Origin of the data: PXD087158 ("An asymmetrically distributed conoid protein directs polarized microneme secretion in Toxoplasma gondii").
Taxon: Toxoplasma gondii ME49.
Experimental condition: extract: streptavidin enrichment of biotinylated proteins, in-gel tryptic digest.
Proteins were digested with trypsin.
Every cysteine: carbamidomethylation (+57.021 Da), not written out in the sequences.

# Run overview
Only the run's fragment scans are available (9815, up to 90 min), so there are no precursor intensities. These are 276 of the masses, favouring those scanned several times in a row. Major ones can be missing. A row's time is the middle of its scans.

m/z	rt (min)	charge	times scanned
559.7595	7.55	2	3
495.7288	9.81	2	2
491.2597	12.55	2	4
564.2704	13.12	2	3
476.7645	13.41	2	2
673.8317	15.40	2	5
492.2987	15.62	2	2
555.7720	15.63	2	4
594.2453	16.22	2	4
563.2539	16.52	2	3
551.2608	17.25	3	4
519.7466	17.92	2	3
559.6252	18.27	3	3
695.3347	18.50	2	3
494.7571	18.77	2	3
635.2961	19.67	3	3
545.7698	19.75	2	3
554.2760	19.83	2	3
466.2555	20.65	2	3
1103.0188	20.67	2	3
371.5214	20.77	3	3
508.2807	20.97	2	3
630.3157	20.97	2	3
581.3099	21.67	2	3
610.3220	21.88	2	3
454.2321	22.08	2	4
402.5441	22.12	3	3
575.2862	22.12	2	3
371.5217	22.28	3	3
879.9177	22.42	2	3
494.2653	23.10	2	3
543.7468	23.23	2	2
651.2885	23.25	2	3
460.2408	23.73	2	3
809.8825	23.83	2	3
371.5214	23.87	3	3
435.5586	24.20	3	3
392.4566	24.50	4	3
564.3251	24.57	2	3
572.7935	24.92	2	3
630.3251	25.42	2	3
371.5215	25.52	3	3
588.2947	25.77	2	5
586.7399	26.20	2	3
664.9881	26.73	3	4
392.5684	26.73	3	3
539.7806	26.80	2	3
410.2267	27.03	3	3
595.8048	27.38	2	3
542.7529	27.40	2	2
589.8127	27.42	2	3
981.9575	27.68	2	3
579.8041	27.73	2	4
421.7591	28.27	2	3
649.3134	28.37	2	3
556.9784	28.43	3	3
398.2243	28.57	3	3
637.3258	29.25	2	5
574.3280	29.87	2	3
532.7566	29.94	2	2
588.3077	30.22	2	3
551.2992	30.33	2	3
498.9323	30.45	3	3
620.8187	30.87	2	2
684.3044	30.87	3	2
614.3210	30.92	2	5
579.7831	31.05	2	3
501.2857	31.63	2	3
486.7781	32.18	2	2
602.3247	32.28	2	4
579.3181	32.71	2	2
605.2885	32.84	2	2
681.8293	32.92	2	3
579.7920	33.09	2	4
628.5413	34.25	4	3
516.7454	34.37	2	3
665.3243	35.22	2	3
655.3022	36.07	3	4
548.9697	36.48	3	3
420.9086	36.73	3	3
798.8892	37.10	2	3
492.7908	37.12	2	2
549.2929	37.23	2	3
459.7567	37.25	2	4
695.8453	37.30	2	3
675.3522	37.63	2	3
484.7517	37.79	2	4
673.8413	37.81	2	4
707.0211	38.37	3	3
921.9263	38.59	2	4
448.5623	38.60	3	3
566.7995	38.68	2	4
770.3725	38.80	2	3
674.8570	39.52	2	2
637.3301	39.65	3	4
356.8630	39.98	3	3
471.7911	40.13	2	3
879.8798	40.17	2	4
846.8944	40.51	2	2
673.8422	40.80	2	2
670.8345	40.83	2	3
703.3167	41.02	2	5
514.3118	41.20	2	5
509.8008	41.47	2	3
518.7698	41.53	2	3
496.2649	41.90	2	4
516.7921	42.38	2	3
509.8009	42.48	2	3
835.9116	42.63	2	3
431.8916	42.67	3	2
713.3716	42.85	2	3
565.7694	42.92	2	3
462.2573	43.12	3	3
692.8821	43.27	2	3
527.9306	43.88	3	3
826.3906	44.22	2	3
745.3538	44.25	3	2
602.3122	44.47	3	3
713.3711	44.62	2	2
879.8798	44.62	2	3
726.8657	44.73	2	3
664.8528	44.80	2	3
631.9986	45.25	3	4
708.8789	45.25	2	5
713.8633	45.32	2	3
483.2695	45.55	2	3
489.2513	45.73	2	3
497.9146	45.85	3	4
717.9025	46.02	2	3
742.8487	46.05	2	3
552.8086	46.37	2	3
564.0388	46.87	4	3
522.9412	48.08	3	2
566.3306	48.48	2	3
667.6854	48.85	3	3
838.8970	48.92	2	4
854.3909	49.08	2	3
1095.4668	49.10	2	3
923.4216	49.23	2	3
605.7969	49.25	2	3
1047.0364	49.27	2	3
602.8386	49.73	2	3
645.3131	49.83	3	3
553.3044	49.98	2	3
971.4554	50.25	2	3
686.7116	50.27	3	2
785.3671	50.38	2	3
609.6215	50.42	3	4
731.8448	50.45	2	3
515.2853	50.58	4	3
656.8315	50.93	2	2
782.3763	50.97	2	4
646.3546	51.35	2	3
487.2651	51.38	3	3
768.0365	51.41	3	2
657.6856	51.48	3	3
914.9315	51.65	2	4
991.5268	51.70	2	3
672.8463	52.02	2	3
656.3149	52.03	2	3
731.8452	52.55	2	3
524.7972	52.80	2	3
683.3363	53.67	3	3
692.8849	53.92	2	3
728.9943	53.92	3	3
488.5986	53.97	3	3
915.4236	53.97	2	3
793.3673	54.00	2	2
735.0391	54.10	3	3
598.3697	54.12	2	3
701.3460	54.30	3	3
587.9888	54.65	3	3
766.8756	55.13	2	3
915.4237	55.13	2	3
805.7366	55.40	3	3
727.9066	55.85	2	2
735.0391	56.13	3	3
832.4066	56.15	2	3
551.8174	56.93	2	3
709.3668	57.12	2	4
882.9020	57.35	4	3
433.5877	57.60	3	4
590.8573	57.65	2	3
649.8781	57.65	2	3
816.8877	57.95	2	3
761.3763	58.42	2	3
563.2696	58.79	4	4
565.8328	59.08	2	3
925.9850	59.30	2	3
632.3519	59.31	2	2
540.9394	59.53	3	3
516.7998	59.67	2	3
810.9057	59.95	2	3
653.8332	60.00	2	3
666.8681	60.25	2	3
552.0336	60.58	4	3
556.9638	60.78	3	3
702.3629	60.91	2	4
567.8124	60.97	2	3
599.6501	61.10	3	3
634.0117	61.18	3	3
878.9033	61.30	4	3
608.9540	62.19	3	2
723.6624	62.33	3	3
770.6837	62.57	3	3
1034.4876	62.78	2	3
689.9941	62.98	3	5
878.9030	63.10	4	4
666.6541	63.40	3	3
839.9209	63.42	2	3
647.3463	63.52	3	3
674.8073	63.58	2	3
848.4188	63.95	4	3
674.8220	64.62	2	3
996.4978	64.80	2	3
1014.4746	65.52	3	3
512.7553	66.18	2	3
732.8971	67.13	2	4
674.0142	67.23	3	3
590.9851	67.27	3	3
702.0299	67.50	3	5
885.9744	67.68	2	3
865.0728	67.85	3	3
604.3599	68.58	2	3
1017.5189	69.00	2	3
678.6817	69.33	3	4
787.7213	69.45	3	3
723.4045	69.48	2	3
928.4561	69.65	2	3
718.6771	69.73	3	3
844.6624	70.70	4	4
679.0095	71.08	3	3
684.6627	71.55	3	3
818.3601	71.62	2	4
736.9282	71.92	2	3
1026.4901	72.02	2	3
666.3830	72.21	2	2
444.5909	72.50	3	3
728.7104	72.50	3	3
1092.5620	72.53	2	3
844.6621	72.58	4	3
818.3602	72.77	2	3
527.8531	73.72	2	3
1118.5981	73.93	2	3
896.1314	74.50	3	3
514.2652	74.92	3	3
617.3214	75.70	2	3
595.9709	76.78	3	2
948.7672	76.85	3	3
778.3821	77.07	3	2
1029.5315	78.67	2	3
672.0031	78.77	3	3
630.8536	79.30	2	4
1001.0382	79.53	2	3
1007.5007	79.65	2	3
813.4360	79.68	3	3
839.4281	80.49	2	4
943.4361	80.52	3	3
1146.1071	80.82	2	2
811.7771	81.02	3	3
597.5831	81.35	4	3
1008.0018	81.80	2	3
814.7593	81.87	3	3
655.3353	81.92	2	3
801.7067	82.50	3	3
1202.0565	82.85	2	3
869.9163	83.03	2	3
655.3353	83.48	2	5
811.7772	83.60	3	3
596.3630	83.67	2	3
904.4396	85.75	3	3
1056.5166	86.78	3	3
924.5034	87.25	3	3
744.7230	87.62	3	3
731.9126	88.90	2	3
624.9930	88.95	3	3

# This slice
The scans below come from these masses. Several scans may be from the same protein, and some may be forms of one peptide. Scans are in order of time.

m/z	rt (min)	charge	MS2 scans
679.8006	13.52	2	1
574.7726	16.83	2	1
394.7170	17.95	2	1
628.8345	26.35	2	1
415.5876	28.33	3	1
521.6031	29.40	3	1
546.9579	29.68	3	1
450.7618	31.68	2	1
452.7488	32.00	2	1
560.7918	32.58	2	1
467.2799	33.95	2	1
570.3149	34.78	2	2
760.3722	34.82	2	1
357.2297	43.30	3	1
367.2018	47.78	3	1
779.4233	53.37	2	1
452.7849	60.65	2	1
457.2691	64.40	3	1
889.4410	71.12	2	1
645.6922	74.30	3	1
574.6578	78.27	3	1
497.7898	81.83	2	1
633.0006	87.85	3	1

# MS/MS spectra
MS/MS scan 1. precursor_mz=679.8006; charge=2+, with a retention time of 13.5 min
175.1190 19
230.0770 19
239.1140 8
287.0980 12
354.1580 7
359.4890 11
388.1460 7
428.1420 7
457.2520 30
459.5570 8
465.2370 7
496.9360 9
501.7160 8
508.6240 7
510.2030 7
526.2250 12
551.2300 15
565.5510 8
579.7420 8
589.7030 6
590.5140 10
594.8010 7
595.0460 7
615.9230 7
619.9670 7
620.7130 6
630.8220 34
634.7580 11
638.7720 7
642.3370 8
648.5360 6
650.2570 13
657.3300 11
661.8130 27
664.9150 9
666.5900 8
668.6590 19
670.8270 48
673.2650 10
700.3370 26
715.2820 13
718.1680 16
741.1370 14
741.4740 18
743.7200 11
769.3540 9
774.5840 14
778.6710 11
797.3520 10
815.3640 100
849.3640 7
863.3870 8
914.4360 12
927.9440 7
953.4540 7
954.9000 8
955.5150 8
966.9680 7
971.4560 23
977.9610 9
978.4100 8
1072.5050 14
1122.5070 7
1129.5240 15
Best candidate: NDGTGVN(+0.98)GADGPGAR (0.99)
Protein: C3H1-type domain-containing protein (TGME49_308870, A0A125YG75)
Fragment ions: 175.1190 y1+; 230.0770 b2+; 287.0980 b3+; 388.1460 b4+; 428.1420 b5-NH3+; 457.2520 y5+; 526.2250 b6-H2O+; 700.3370 y8+; 797.3520 y9-H2O+; 815.3640 y9+; 914.4360 y10+; 971.4560 y11+; 1072.5050 y12+; 1129.5240 y13+

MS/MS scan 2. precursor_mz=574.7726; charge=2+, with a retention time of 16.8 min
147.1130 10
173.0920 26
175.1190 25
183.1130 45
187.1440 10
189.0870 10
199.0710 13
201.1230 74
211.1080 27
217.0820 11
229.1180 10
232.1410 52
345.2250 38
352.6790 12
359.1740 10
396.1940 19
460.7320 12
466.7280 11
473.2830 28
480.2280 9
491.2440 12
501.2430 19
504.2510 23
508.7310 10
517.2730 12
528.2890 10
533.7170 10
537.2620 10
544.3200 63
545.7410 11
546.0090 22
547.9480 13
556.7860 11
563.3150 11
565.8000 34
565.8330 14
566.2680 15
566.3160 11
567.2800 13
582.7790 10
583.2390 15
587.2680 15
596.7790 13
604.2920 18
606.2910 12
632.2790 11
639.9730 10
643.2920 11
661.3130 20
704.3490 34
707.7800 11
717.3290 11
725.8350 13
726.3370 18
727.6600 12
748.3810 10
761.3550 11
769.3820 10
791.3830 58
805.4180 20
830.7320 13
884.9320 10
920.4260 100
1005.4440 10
Best candidate: EVESCAQLGR (0.99)
Protein: Uncharacterized protein (TGME49_258970, S8F418)
Fragment ions: 175.1190 y1+; 189.0870 int ES-CO; 199.0710 int ES-H2O; 201.1230 a2+; 211.1080 b2-H2O+; 217.0820 int ES; 229.1180 b2+; 232.1410 y2+; 345.2250 y3+; 352.6790 y6++; 396.1940 y7++; 473.2830 y4+; 501.2430 y9-H2O++; 544.3200 y5+; 704.3490 y6+; 791.3830 y7+; 920.4260 y8+

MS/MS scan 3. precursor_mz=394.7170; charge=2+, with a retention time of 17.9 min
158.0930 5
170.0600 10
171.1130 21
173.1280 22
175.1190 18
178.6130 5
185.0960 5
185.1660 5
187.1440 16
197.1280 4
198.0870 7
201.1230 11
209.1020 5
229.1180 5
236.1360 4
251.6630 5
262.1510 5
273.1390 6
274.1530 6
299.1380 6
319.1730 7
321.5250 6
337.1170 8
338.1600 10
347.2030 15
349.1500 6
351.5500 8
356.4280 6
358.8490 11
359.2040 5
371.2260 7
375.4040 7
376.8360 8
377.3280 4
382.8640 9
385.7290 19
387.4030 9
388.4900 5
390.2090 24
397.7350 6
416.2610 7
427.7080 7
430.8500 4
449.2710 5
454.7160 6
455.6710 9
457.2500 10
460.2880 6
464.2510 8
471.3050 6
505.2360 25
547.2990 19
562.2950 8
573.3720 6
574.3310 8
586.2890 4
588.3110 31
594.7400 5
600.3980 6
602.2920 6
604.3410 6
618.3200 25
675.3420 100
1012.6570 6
Best candidate: IGLDAGSR (0.99)
Protein: AP2 domain transcription factor AP2VIIa-2 (AP2VIIA2, A0A125YS32)
Fragment ions: 158.0930 y1-NH3+; 171.1130 b2+; 175.1190 y1+; 262.1510 y2+; 319.1730 y3+; 390.2090 y4+; 505.2360 y5+; 618.3200 y6+; 675.3420 y7+

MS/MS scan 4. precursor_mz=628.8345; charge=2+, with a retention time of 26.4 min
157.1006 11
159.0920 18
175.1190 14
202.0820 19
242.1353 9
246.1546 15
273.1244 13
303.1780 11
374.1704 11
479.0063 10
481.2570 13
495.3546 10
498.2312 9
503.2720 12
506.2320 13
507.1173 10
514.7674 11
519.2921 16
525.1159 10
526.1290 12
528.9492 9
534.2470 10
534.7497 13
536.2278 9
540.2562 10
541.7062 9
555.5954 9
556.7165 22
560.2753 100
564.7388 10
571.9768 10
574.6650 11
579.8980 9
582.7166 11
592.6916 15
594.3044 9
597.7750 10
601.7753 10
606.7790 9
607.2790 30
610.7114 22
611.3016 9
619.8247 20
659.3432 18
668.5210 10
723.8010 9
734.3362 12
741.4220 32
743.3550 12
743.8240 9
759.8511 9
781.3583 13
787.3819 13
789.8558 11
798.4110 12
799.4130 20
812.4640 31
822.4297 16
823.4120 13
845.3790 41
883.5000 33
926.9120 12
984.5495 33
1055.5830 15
Best candidate: NSATAALPVEQR (0.99)
Protein: Uncharacterized protein (TGME49_258970, S8F418)
Fragment ions: 175.1190 y1+; 202.0820 b2+; 303.1780 y2+; 374.1704 b4+; 498.2312 b6-H2O+; 519.2921 y10-H2O++; 619.8247 parent-H2O++; 741.4220 y6+; 812.4640 y7+; 883.5000 y8+; 984.5495 y9+; 1055.5830 y10+

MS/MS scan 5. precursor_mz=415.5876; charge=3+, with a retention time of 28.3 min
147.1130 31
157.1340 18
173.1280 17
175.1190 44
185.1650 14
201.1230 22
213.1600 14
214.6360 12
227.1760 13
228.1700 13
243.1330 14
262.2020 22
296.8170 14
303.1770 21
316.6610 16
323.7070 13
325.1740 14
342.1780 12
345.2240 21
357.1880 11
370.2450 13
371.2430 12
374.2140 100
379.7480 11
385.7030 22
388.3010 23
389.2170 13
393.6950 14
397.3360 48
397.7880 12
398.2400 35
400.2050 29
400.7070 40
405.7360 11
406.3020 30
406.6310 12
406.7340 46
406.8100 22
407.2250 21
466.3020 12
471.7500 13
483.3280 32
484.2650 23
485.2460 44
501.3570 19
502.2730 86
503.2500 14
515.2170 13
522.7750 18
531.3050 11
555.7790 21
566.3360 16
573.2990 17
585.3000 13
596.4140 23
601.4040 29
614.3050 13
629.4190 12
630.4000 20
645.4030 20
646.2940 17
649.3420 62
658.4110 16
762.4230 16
Best candidate: IKQILFQAQR (0.99)
Protein: Uncharacterized protein (TGME49_258090, S8GBZ2)
Fragment ions: 175.1190 y1+; 303.1770 y2+; 316.6610 y5-NH3++; 325.1740 y5++; 357.1880 y3-NH3+; 370.2450 b3+; 374.2140 y3+; 389.2170 int LFQ; 466.3020 b4-NH3+; 483.3280 b4+; 484.2650 y4-H2O+; 485.2460 y4-NH3+; 502.2730 y4+; 566.3360 y9++; 596.4140 b5+; 649.3420 y5+; 762.4230 y6+

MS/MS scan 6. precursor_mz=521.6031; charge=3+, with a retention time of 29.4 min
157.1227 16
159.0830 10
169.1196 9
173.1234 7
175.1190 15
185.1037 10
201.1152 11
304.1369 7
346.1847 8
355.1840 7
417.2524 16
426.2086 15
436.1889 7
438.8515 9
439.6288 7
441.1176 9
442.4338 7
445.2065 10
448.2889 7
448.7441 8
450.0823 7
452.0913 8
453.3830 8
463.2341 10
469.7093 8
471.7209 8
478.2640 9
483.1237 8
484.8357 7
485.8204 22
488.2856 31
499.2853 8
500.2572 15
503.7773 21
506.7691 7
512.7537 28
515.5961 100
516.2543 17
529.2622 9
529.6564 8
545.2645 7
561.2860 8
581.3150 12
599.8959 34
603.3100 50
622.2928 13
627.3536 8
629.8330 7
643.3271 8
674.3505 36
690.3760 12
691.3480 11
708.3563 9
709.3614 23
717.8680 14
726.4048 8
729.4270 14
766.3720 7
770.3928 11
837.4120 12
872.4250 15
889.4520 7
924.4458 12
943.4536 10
Best candidate: QSARPVSYADALER (0.99)
Protein: Uncharacterized protein (TGME49_258090, S8GBZ2)
Fragment ions: 175.1190 y1+; 355.1840 b7-NH3++; 417.2524 y3+; 426.2086 b4-NH3+; 488.2856 y4+; 515.5961 parent-H2O+++; 529.2622 b10-H2O++; 603.3100 y5+; 629.8330 y11-H2O++; 674.3505 y6+; 709.3614 b7-NH3+; 717.8680 y13++; 837.4120 y7+; 872.4250 b8-NH3+; 889.4520 b8+; 924.4458 y8+; 943.4536 b9-NH3+

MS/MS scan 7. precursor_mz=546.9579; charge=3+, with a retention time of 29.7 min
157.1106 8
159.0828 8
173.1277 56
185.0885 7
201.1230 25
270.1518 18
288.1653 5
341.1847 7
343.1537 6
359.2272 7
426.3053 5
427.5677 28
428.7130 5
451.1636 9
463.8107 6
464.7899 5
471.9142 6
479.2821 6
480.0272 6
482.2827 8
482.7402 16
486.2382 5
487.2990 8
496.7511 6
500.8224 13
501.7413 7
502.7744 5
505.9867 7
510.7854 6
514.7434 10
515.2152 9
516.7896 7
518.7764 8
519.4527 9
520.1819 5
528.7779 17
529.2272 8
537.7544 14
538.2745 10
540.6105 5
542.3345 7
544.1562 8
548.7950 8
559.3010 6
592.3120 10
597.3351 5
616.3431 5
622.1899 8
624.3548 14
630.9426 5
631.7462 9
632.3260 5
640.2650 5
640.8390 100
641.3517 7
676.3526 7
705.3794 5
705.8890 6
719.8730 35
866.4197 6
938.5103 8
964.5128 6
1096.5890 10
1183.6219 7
Best candidate: SLSAPSSASNLHQALR (0.99)
Protein: Uncharacterized protein (TGME49_258970, S8F418)
Fragment ions: 173.1277 a2+; 201.1230 b2+; 341.1847 b4-H2O+; 487.2990 y4+; 548.7950 y10++; 592.3120 y11++; 624.3548 y5+; 632.3260 y12-NH3++; 640.8390 y12++; 676.3526 y13++; 719.8730 y14++; 938.5103 y8+; 1096.5890 y10+; 1183.6219 y11+

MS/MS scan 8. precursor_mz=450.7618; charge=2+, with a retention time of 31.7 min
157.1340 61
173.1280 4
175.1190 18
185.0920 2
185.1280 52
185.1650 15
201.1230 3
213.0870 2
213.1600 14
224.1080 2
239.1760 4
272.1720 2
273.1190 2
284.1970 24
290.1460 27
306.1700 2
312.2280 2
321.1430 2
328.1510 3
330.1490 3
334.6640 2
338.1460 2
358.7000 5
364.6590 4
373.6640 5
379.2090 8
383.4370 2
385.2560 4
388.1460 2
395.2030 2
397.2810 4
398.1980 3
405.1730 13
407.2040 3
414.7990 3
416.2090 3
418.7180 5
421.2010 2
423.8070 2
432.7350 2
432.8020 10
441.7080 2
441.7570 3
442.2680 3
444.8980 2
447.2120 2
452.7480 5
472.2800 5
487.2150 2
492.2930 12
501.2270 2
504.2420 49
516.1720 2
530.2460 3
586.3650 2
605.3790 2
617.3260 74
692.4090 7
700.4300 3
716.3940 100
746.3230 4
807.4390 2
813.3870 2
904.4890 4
Best candidate: AIVLVDDR (0.99)
Protein: C3H1-type domain-containing protein (TGME49_308870, A0A125YG75)
Fragment ions: 157.1340 a2+; 175.1190 y1+; 185.1280 b2+; 185.1650 int IV-CO; 213.1600 int IV; 273.1190 y2-NH3+; 284.1970 b3+; 290.1460 y2+; 312.2280 int VLV; 358.7000 y6++; 388.1460 y3-NH3+; 397.2810 b4+; 405.1730 y3+; 441.7570 parent-H2O++; 487.2150 y4-NH3+; 504.2420 y4+; 617.3260 y5+; 716.3940 y6+

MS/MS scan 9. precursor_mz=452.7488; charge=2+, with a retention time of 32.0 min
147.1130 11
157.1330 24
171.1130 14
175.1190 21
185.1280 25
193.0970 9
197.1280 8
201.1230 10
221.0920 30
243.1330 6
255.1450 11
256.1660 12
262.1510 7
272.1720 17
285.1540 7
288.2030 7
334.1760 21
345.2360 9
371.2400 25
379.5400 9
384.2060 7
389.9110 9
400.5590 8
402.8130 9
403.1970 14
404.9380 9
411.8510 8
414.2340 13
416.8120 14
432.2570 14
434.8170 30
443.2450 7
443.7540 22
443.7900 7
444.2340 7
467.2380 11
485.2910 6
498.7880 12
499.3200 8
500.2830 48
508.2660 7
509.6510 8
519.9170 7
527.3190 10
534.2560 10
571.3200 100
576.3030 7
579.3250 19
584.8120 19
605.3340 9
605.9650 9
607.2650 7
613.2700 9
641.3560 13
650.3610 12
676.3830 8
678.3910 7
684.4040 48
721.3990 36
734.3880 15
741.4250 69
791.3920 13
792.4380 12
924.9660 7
Best candidate: YGLAEVPR (0.99)
Protein: AP2 domain transcription factor AP2VIIa-2 (AP2VIIA2, A0A125YS32)
Fragment ions: 157.1330 int LA-CO; 171.1130 int GL; 175.1190 y1+; 185.1280 int LA; 193.0970 a2+; 197.1280 int VP; 221.0920 b2+; 255.1450 y2-NH3+; 272.1720 y2+; 334.1760 b3+; 371.2400 y3+; 444.2340 parent-NH3++; 500.2830 y4+; 534.2560 b5+; 571.3200 y5+; 684.4040 y6+; 741.4250 y7+

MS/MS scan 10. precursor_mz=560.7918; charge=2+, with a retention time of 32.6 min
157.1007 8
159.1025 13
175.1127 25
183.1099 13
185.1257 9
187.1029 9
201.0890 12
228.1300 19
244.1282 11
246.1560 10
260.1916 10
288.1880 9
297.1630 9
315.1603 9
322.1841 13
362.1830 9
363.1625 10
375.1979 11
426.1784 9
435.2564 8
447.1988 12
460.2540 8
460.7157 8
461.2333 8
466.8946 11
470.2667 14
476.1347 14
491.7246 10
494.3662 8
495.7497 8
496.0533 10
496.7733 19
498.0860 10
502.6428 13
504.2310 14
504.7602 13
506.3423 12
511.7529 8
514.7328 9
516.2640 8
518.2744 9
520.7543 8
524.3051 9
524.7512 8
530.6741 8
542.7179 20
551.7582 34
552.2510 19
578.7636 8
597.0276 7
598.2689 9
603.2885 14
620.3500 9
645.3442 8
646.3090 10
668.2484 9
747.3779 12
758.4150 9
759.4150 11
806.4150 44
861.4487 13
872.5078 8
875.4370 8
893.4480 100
Best candidate: AGVSGENAIFR (0.99)
Protein: Uncharacterized protein (TGME49_226350, S8G5Z4)
Fragment ions: 228.1300 b3+; 244.1282 int GVS; 315.1603 b4+; 322.1841 y2+; 375.1979 y6++; 516.2640 y10-H2O++; 620.3500 y5+; 806.4150 y7+; 875.4370 y8-H2O+; 893.4480 y8+

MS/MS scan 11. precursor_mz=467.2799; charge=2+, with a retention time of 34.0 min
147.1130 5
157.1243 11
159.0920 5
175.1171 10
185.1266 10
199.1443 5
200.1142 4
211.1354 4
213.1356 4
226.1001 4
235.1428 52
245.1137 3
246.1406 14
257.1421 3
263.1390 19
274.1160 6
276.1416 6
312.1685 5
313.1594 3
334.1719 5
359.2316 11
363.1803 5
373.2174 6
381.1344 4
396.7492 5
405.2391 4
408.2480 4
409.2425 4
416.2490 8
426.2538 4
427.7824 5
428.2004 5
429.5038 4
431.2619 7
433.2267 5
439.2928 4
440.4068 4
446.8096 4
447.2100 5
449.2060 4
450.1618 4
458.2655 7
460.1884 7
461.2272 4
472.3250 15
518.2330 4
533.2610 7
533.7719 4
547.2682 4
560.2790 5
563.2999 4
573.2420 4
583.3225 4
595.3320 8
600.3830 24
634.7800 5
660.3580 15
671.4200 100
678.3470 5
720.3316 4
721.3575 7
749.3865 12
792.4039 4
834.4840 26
Best candidate: VYAQLLAR (0.99)
Protein: Uncharacterized protein (TGME49_258970, S8F418)
Fragment ions: 175.1171 y1+; 185.1266 int LA; 235.1428 a2+; 263.1390 b2+; 472.3250 y4+; 600.3830 y5+; 671.4200 y6+; 834.4840 y7+

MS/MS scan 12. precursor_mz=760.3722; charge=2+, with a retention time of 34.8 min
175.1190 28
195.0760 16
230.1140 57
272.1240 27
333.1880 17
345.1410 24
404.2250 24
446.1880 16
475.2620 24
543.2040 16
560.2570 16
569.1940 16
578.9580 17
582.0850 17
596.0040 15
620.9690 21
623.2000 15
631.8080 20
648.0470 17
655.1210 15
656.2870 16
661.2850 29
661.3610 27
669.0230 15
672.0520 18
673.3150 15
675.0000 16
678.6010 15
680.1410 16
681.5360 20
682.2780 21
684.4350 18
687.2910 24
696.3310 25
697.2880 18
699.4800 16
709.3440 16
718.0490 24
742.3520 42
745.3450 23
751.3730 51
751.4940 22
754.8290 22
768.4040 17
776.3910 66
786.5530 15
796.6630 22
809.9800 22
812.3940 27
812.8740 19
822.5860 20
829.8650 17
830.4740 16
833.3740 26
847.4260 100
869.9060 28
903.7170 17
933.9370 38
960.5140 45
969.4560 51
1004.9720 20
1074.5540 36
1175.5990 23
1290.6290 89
Best candidate: TQDTNLADSVAAASR (0.99)
Protein: Uncharacterized protein (TGME49_258970, S8F418)
Fragment ions: 175.1190 y1+; 230.1140 b2+; 333.1880 y3+; 345.1410 b3+; 404.2250 y4+; 446.1880 b4+; 475.2620 y5+; 543.2040 b5-NH3+; 656.2870 b6-NH3+; 661.3610 y7+; 673.3150 b6+; 751.3730 parent-H2O++; 776.3910 y8+; 847.4260 y9+; 960.5140 y10+; 1074.5540 y11+; 1175.5990 y12+; 1290.6290 y13+

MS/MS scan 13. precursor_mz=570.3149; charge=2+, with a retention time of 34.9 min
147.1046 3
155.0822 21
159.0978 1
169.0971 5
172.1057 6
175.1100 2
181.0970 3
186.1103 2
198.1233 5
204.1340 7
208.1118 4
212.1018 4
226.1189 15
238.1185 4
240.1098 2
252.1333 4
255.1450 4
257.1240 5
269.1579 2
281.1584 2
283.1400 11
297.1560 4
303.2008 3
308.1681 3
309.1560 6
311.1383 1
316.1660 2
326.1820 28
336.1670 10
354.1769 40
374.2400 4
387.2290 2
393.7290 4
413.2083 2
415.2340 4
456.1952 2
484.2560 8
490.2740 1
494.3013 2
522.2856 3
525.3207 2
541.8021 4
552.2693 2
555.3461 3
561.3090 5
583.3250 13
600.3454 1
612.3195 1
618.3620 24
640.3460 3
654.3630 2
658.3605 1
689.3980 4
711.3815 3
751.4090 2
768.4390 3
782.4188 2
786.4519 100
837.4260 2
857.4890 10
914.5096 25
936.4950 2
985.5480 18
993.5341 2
Best candidate: GPAGAPAPFAVGK (0.99)
Protein: C3H1-type domain-containing protein (TGME49_308870, A0A125YG75)
Fragment ions: 155.0822 b2+; 169.0971 int PA; 198.1233 a3+; 204.1340 y2+; 226.1189 b3+; 255.1450 a4+; 283.1400 b4+; 297.1560 int PAGA; 303.2008 y3+; 316.1660 int APF; 326.1820 a5+; 336.1670 b5-H2O+; 354.1769 b5+; 374.2400 y4+; 393.7290 y8++; 415.2340 int PFAV; 484.2560 int PAPFA; 541.8021 y12++; 561.3090 parent-H2O++; 583.3250 int PAPFAV; 618.3620 y6+; 689.3980 y7+; 786.4519 y8+; 837.4260 b10+; 857.4890 y9+; 914.5096 y10+; 936.4950 b11+; 985.5480 y11+

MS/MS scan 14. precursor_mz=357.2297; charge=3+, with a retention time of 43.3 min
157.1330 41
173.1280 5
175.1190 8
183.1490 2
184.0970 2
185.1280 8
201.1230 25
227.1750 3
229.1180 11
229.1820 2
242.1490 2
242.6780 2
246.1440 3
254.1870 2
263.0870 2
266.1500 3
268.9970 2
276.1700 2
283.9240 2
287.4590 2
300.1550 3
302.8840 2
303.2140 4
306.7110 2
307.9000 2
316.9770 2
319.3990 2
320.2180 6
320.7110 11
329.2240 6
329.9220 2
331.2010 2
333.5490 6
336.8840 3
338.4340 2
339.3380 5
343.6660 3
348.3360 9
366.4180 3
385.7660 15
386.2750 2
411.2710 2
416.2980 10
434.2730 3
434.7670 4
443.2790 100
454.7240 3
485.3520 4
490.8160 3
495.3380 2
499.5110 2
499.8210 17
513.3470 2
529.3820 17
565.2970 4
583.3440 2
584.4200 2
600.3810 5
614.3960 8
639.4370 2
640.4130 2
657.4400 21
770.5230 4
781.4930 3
Best candidate: ALDLQLLKR (0.99)
Protein: SWI2/SNF2 Brahma-like putative (TGME49_278440, S8GAJ1)
Fragment ions: 157.1330 a2+; 175.1190 y1+; 185.1280 b2+; 201.1230 int LD-CO; 227.1750 int LL; 229.1180 int LD; 242.1490 int LQ; 300.1550 b3+; 303.2140 y2+; 320.7110 y5-NH3++; 329.2240 y5++; 333.5490 y8+++; 385.7660 y6++; 416.2980 y3+; 434.2730 y7-H2O++; 434.7670 y7-NH3++; 443.2790 y7++; 490.8160 y8-H2O++; 499.8210 y8++; 529.3820 y4+; 640.4130 y5-NH3+; 657.4400 y5+; 770.5230 y6+

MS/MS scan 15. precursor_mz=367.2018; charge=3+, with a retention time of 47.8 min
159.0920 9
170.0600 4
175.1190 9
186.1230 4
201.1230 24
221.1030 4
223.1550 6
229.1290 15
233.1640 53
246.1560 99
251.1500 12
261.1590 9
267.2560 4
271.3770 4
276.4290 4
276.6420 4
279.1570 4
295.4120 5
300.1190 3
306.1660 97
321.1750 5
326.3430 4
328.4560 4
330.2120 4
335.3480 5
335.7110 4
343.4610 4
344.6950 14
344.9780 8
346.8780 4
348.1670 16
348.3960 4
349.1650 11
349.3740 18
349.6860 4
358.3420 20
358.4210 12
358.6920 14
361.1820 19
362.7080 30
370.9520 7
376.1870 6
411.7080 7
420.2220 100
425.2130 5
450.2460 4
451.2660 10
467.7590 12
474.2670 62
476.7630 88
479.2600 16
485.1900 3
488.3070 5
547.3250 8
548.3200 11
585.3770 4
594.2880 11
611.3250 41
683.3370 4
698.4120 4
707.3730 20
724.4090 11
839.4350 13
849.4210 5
Best candidate: FLDLHLDAR (0.99)
Protein: Uncharacterized protein (TGME49_258970, S8F418)
Fragment ions: 175.1190 y1+; 223.1550 int LH-CO; 229.1290 y2-NH3+; 233.1640 a2+; 246.1560 y2+; 251.1500 int LH; 261.1590 b2+; 306.1660 y5++; 361.1820 y3+; 362.7080 y6++; 376.1870 b3+; 411.7080 y7-NH3++; 420.2220 y7++; 467.7590 y8-H2O++; 474.2670 y4+; 476.7630 y8++; 479.2600 int LDLH; 611.3250 y5+; 724.4090 y6+; 839.4350 y7+

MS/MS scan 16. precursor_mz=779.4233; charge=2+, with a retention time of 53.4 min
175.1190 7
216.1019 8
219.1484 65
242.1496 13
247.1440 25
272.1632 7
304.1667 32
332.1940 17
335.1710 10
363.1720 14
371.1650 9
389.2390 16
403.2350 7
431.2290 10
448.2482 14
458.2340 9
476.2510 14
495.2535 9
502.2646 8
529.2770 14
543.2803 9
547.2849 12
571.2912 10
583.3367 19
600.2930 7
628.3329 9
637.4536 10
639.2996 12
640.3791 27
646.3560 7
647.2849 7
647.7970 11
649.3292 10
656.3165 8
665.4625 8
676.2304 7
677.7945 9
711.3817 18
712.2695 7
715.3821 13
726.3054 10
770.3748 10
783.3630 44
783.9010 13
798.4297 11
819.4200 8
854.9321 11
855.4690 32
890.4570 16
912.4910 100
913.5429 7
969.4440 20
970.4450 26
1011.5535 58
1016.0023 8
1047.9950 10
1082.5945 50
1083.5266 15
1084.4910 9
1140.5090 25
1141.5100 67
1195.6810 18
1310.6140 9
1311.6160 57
Best candidate: GSAFLAVGGSAGPPLTR (0.99)
Protein: C3H1-type domain-containing protein (TGME49_308870, A0A125YG75)
Fragment ions: 175.1190 y1+; 403.2350 int AFLA; 476.2510 b5+; 529.2770 b6-H2O+; 547.2849 b6+; 640.3791 y6+; 646.3560 b7+; 855.4690 y9+; 912.4910 y10+; 1011.5535 y11+; 1082.5945 y12+; 1195.6810 y13+

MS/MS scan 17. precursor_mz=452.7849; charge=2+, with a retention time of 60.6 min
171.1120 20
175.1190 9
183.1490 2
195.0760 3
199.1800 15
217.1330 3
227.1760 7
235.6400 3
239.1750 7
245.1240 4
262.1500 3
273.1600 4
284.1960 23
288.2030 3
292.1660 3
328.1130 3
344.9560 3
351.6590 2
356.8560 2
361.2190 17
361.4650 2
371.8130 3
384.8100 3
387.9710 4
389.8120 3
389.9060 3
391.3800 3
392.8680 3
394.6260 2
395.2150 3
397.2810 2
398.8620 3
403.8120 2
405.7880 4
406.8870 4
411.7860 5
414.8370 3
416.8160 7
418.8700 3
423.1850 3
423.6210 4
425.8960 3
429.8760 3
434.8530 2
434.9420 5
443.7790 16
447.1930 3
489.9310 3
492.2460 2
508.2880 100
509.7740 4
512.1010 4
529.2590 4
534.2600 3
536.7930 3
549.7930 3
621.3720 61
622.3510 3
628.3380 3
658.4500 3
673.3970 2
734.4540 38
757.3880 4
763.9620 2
Best candidate: GLLLFVSR (0.99)
Protein: Uncharacterized protein (TGME49_258970, S8F418)
Fragment ions: 171.1120 b2+; 175.1190 y1+; 199.1800 int LL-CO; 227.1760 int LL; 245.1240 y2-NH3+; 262.1500 y2+; 284.1960 b3+; 361.2190 y3+; 397.2810 b4+; 443.7790 parent-H2O++; 508.2880 y4+; 621.3720 y5+; 734.4540 y6+

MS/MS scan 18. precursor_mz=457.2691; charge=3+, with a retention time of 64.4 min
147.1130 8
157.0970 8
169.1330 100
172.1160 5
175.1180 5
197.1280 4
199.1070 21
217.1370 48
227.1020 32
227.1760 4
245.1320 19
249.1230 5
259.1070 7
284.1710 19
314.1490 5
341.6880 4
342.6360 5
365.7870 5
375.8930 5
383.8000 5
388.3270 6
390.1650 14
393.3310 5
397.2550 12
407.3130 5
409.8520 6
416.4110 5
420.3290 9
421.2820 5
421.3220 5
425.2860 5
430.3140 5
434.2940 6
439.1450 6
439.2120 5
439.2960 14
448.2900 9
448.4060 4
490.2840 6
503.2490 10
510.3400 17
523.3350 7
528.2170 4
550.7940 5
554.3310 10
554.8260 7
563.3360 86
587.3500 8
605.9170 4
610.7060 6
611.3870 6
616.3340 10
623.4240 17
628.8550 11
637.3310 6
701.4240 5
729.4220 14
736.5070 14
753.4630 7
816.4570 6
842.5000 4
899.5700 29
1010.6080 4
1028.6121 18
Best candidate: LMPEYLLLLHK (0.99)
Protein: Uncharacterized protein (TGME49_258970, S8F418)
Fragment ions: 147.1130 y1+; 199.1070 int PE-CO; 217.1370 a2+; 227.1020 int PE; 227.1760 int LL; 245.1320 b2+; 284.1710 y2+; 375.8930 y9+++; 390.1650 int PEY; 397.2550 y3+; 503.2490 int PEYL; 510.3400 y4+; 554.3310 y9-H2O++; 554.8260 y9-NH3++; 563.3360 y9++; 616.3340 int PEYLL; 623.4240 y5+; 628.8550 y10++; 729.4220 int PEYLLL; 736.5070 y6+; 899.5700 y7+; 1010.6080 y8-H2O+; 1028.6121 y8+

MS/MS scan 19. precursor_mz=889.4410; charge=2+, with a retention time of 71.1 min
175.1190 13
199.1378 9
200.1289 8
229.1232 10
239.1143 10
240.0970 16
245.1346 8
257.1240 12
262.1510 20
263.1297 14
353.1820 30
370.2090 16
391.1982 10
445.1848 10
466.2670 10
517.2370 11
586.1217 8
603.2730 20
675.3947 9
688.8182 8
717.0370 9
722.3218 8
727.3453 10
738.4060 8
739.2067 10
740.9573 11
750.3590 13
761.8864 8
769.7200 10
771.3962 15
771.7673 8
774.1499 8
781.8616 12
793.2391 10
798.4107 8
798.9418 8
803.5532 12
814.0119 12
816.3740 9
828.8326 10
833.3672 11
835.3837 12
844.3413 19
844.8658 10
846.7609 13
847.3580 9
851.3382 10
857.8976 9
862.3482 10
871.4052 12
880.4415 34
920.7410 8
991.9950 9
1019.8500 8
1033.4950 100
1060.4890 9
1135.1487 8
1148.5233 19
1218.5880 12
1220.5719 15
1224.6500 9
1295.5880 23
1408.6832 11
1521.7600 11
Best candidate: QQLLFDPSVFPEDSR (0.99)
Protein: Uncharacterized protein (TGME49_258090, S8GBZ2)
Fragment ions: 175.1190 y1+; 239.1143 b2-H2O+; 240.0970 b2-NH3+; 257.1240 b2+; 262.1510 y2+; 353.1820 b3-NH3+; 370.2090 b3+; 466.2670 b4-NH3+; 603.2730 y5+; 880.4415 parent-H2O++; 1033.4950 y9+; 1148.5233 y10+; 1295.5880 y11+; 1408.6832 y12+; 1521.7600 y13+

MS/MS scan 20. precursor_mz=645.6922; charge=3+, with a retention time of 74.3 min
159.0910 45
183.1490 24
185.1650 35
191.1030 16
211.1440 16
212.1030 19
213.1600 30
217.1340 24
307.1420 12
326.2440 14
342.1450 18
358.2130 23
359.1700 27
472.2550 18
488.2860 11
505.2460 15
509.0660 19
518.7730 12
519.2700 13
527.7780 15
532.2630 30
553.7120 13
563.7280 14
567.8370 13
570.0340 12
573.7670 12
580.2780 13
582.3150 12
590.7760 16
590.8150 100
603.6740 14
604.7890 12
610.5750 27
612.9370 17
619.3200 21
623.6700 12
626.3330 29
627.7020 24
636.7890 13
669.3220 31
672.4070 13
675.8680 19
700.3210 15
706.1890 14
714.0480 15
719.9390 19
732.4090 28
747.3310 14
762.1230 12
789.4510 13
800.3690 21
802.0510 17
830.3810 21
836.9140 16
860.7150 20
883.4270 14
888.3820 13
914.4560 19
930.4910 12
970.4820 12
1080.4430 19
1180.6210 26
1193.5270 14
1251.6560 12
Best candidate: NPFLIVAPLSTIHGNWR (0.99)
Protein: SWI2/SNF2 Brahma-like putative (TGME49_278440, S8GAJ1)
Fragment ions: 159.0910 Imm-W; 212.1030 b2+; 326.2440 int LIV; 342.1450 b3-NH3+; 358.2130 int PFL; 359.1700 b3+; 472.2550 b4+; 532.2630 y4+; 590.8150 y10++; 626.3330 y11++; 669.3220 y5+; 675.8680 y12++; 732.4090 y13++; 970.4820 y8+; 1180.6210 y10+; 1251.6560 y11+

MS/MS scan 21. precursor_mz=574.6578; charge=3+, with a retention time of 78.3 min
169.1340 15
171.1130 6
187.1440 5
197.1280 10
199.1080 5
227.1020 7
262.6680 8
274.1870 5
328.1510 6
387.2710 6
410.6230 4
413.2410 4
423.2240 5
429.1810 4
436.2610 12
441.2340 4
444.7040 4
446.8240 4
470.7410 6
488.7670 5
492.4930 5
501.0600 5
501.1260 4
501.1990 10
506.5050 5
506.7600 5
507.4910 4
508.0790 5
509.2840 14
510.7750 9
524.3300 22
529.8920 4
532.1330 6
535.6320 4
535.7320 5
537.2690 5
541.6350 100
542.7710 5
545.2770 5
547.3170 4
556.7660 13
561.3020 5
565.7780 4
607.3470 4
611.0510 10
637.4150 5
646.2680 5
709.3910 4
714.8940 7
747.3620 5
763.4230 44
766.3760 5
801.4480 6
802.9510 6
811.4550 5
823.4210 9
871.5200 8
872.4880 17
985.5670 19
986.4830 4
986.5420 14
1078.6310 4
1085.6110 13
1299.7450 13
Best candidate: VPPETLVDAYLHLVR (0.99)
Protein: Uncharacterized protein (TGME49_258970, S8F418)
Fragment ions: 169.1340 a2+; 197.1280 b2+; 262.6680 y4++; 274.1870 y2+; 328.1510 int PET; 387.2710 y3+; 423.2240 b4+; 436.2610 y7++; 441.2340 int PETL; 509.2840 y13+++; 524.3300 y4+; 541.6350 y14+++; 637.4150 y5+; 714.8940 y12++; 763.4230 y13++; 802.9510 y14-H2O++; 871.5200 y7+; 986.5420 y8+; 1085.6110 y9+; 1299.7450 y11+

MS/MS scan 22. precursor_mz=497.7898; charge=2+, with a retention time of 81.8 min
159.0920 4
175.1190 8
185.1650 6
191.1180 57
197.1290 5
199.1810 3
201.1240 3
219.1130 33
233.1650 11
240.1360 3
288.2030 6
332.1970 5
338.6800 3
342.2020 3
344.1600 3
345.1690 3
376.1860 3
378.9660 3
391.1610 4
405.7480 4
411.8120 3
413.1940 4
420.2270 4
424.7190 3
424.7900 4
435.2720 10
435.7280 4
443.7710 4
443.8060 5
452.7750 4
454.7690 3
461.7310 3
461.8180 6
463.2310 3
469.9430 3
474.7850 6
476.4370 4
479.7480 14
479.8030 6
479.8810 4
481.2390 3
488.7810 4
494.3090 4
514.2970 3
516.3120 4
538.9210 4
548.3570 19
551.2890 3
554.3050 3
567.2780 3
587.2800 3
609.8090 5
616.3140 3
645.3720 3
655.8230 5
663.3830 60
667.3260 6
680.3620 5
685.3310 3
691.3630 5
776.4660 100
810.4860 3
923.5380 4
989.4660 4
Best candidate: AFLDLFLR (0.99)
Protein: Uncharacterized protein (TGME49_258970, S8F418)
Fragment ions: 175.1190 y1+; 191.1180 a2+; 219.1130 b2+; 288.2030 y2+; 332.1970 b3+; 342.2020 int LDL; 376.1860 int FLD; 435.2720 y3+; 488.7810 parent-H2O++; 548.3570 y4+; 645.3720 y5-H2O+; 663.3830 y5+; 776.4660 y6+; 923.5380 y7+

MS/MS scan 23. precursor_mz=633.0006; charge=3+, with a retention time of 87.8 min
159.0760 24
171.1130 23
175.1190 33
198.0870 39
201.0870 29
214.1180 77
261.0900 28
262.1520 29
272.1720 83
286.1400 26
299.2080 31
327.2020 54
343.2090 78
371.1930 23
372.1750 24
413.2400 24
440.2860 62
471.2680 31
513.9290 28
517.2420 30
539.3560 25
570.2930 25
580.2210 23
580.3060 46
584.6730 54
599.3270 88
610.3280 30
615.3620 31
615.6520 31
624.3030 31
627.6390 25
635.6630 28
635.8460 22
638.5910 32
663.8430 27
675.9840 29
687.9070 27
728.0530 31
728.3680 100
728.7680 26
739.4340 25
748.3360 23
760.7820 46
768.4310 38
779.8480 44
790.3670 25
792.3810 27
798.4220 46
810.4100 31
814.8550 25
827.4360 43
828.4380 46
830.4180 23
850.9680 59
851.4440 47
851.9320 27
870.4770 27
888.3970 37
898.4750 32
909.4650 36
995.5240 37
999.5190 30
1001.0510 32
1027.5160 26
Best candidate: AAALLVEAMEAVEQQAPR (0.99)
Protein: DEAD/DEAH box helicase domain-containing protein (TGME49_203220, S8F605)
Fragment ions: 175.1190 y1+; 214.1180 b3+; 272.1720 y2+; 299.2080 a4+; 327.2020 b4+; 343.2090 y3+; 413.2400 int LVEA; 440.2860 b5+; 471.2680 y4+; 539.3560 b6+; 599.3270 y5+; 728.3680 y6+; 739.4340 b8+; 810.4100 y7-NH3+; 827.4360 y7+; 870.4770 b9+; 898.4750 y8+; 999.5190 b10+; 1027.5160 y9+

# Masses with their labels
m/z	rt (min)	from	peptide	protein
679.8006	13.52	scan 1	NDGTGVN(+0.98)GADGPGAR	C3H1-type domain-containing protein (A0A125YG75)
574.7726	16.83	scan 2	EVESCAQLGR	Uncharacterized protein (S8F418)
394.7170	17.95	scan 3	IGLDAGSR	AP2VIIA2
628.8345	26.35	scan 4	NSATAALPVEQR	Uncharacterized protein (S8F418)
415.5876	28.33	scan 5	IKQILFQAQR	Uncharacterized protein (S8GBZ2)
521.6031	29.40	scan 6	QSARPVSYADALER	Uncharacterized protein (S8GBZ2)
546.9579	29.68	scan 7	SLSAPSSASNLHQALR	Uncharacterized protein (S8F418)
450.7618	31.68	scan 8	AIVLVDDR	C3H1-type domain-containing protein (A0A125YG75)
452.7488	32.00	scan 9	YGLAEVPR	AP2VIIA2
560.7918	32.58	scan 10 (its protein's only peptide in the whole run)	AGVSGENAIFR	Uncharacterized protein (S8G5Z4) (rests on one peptide)
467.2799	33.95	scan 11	VYAQLLAR	Uncharacterized protein (S8F418)
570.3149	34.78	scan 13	GPAGAPAPFAVGK	C3H1-type domain-containing protein (A0A125YG75)
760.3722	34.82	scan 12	TQDTNLADSVAAASR	Uncharacterized protein (S8F418)
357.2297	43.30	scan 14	ALDLQLLKR	SWI2/SNF2 Brahma-like putative (S8GAJ1)
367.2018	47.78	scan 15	FLDLHLDAR	Uncharacterized protein (S8F418)
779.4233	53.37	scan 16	GSAFLAVGGSAGPPLTR	C3H1-type domain-containing protein (A0A125YG75)
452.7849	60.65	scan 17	GLLLFVSR	Uncharacterized protein (S8F418)
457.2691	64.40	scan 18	LMPEYLLLLHK	Uncharacterized protein (S8F418)
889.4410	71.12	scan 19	QQLLFDPSVFPEDSR	Uncharacterized protein (S8GBZ2)
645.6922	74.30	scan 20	NPFLIVAPLSTIHGNWR	SWI2/SNF2 Brahma-like putative (S8GAJ1)
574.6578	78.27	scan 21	VPPETLVDAYLHLVR	Uncharacterized protein (S8F418)
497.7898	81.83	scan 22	AFLDLFLR	Uncharacterized protein (S8F418)
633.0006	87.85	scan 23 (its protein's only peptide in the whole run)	AAALLVEAMEAVEQQAPR	DEAD/DEAH box helicase domain-containing protein (S8F605) (rests on one peptide)

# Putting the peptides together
- Scans 1, 8, 13 and 16: 4 peptides of C3H1-type domain-containing protein (TGME49_308870, A0A125YG75). These scans cover residues 321-328, 354-368 and 462-491 of its 693 residues.
- Scans 2, 4, 7, 11, 12, 15, 17, 18, 21 and 22: 10 peptides of Uncharacterized protein (TGME49_258970, S8F418). These scans cover residues 1253-1264, 1268-1275, 1401-1416, 1465-1472, 1762-1769, 1958-1972, 2014-2023, 2237-2245, 2812-2822 and 2888-2902 of its 3039 residues.
- Scans 3 and 9: 2 peptides of AP2 domain transcription factor AP2VIIa-2 (AP2VIIA2, A0A125YS32). These scans cover residues 122-129 and 301-308 of its 918 residues.
- Scans 5, 6 and 19: 3 peptides of Uncharacterized protein (TGME49_258090, S8GBZ2). These scans cover residues 57-71, 165-178 and 942-951 of its 954 residues.
- Scans 14 and 20: 2 peptides of SWI2/SNF2 Brahma-like putative (TGME49_278440, S8GAJ1). These scans cover residues 1269-1285 and 1766-1774 of its 2668 residues.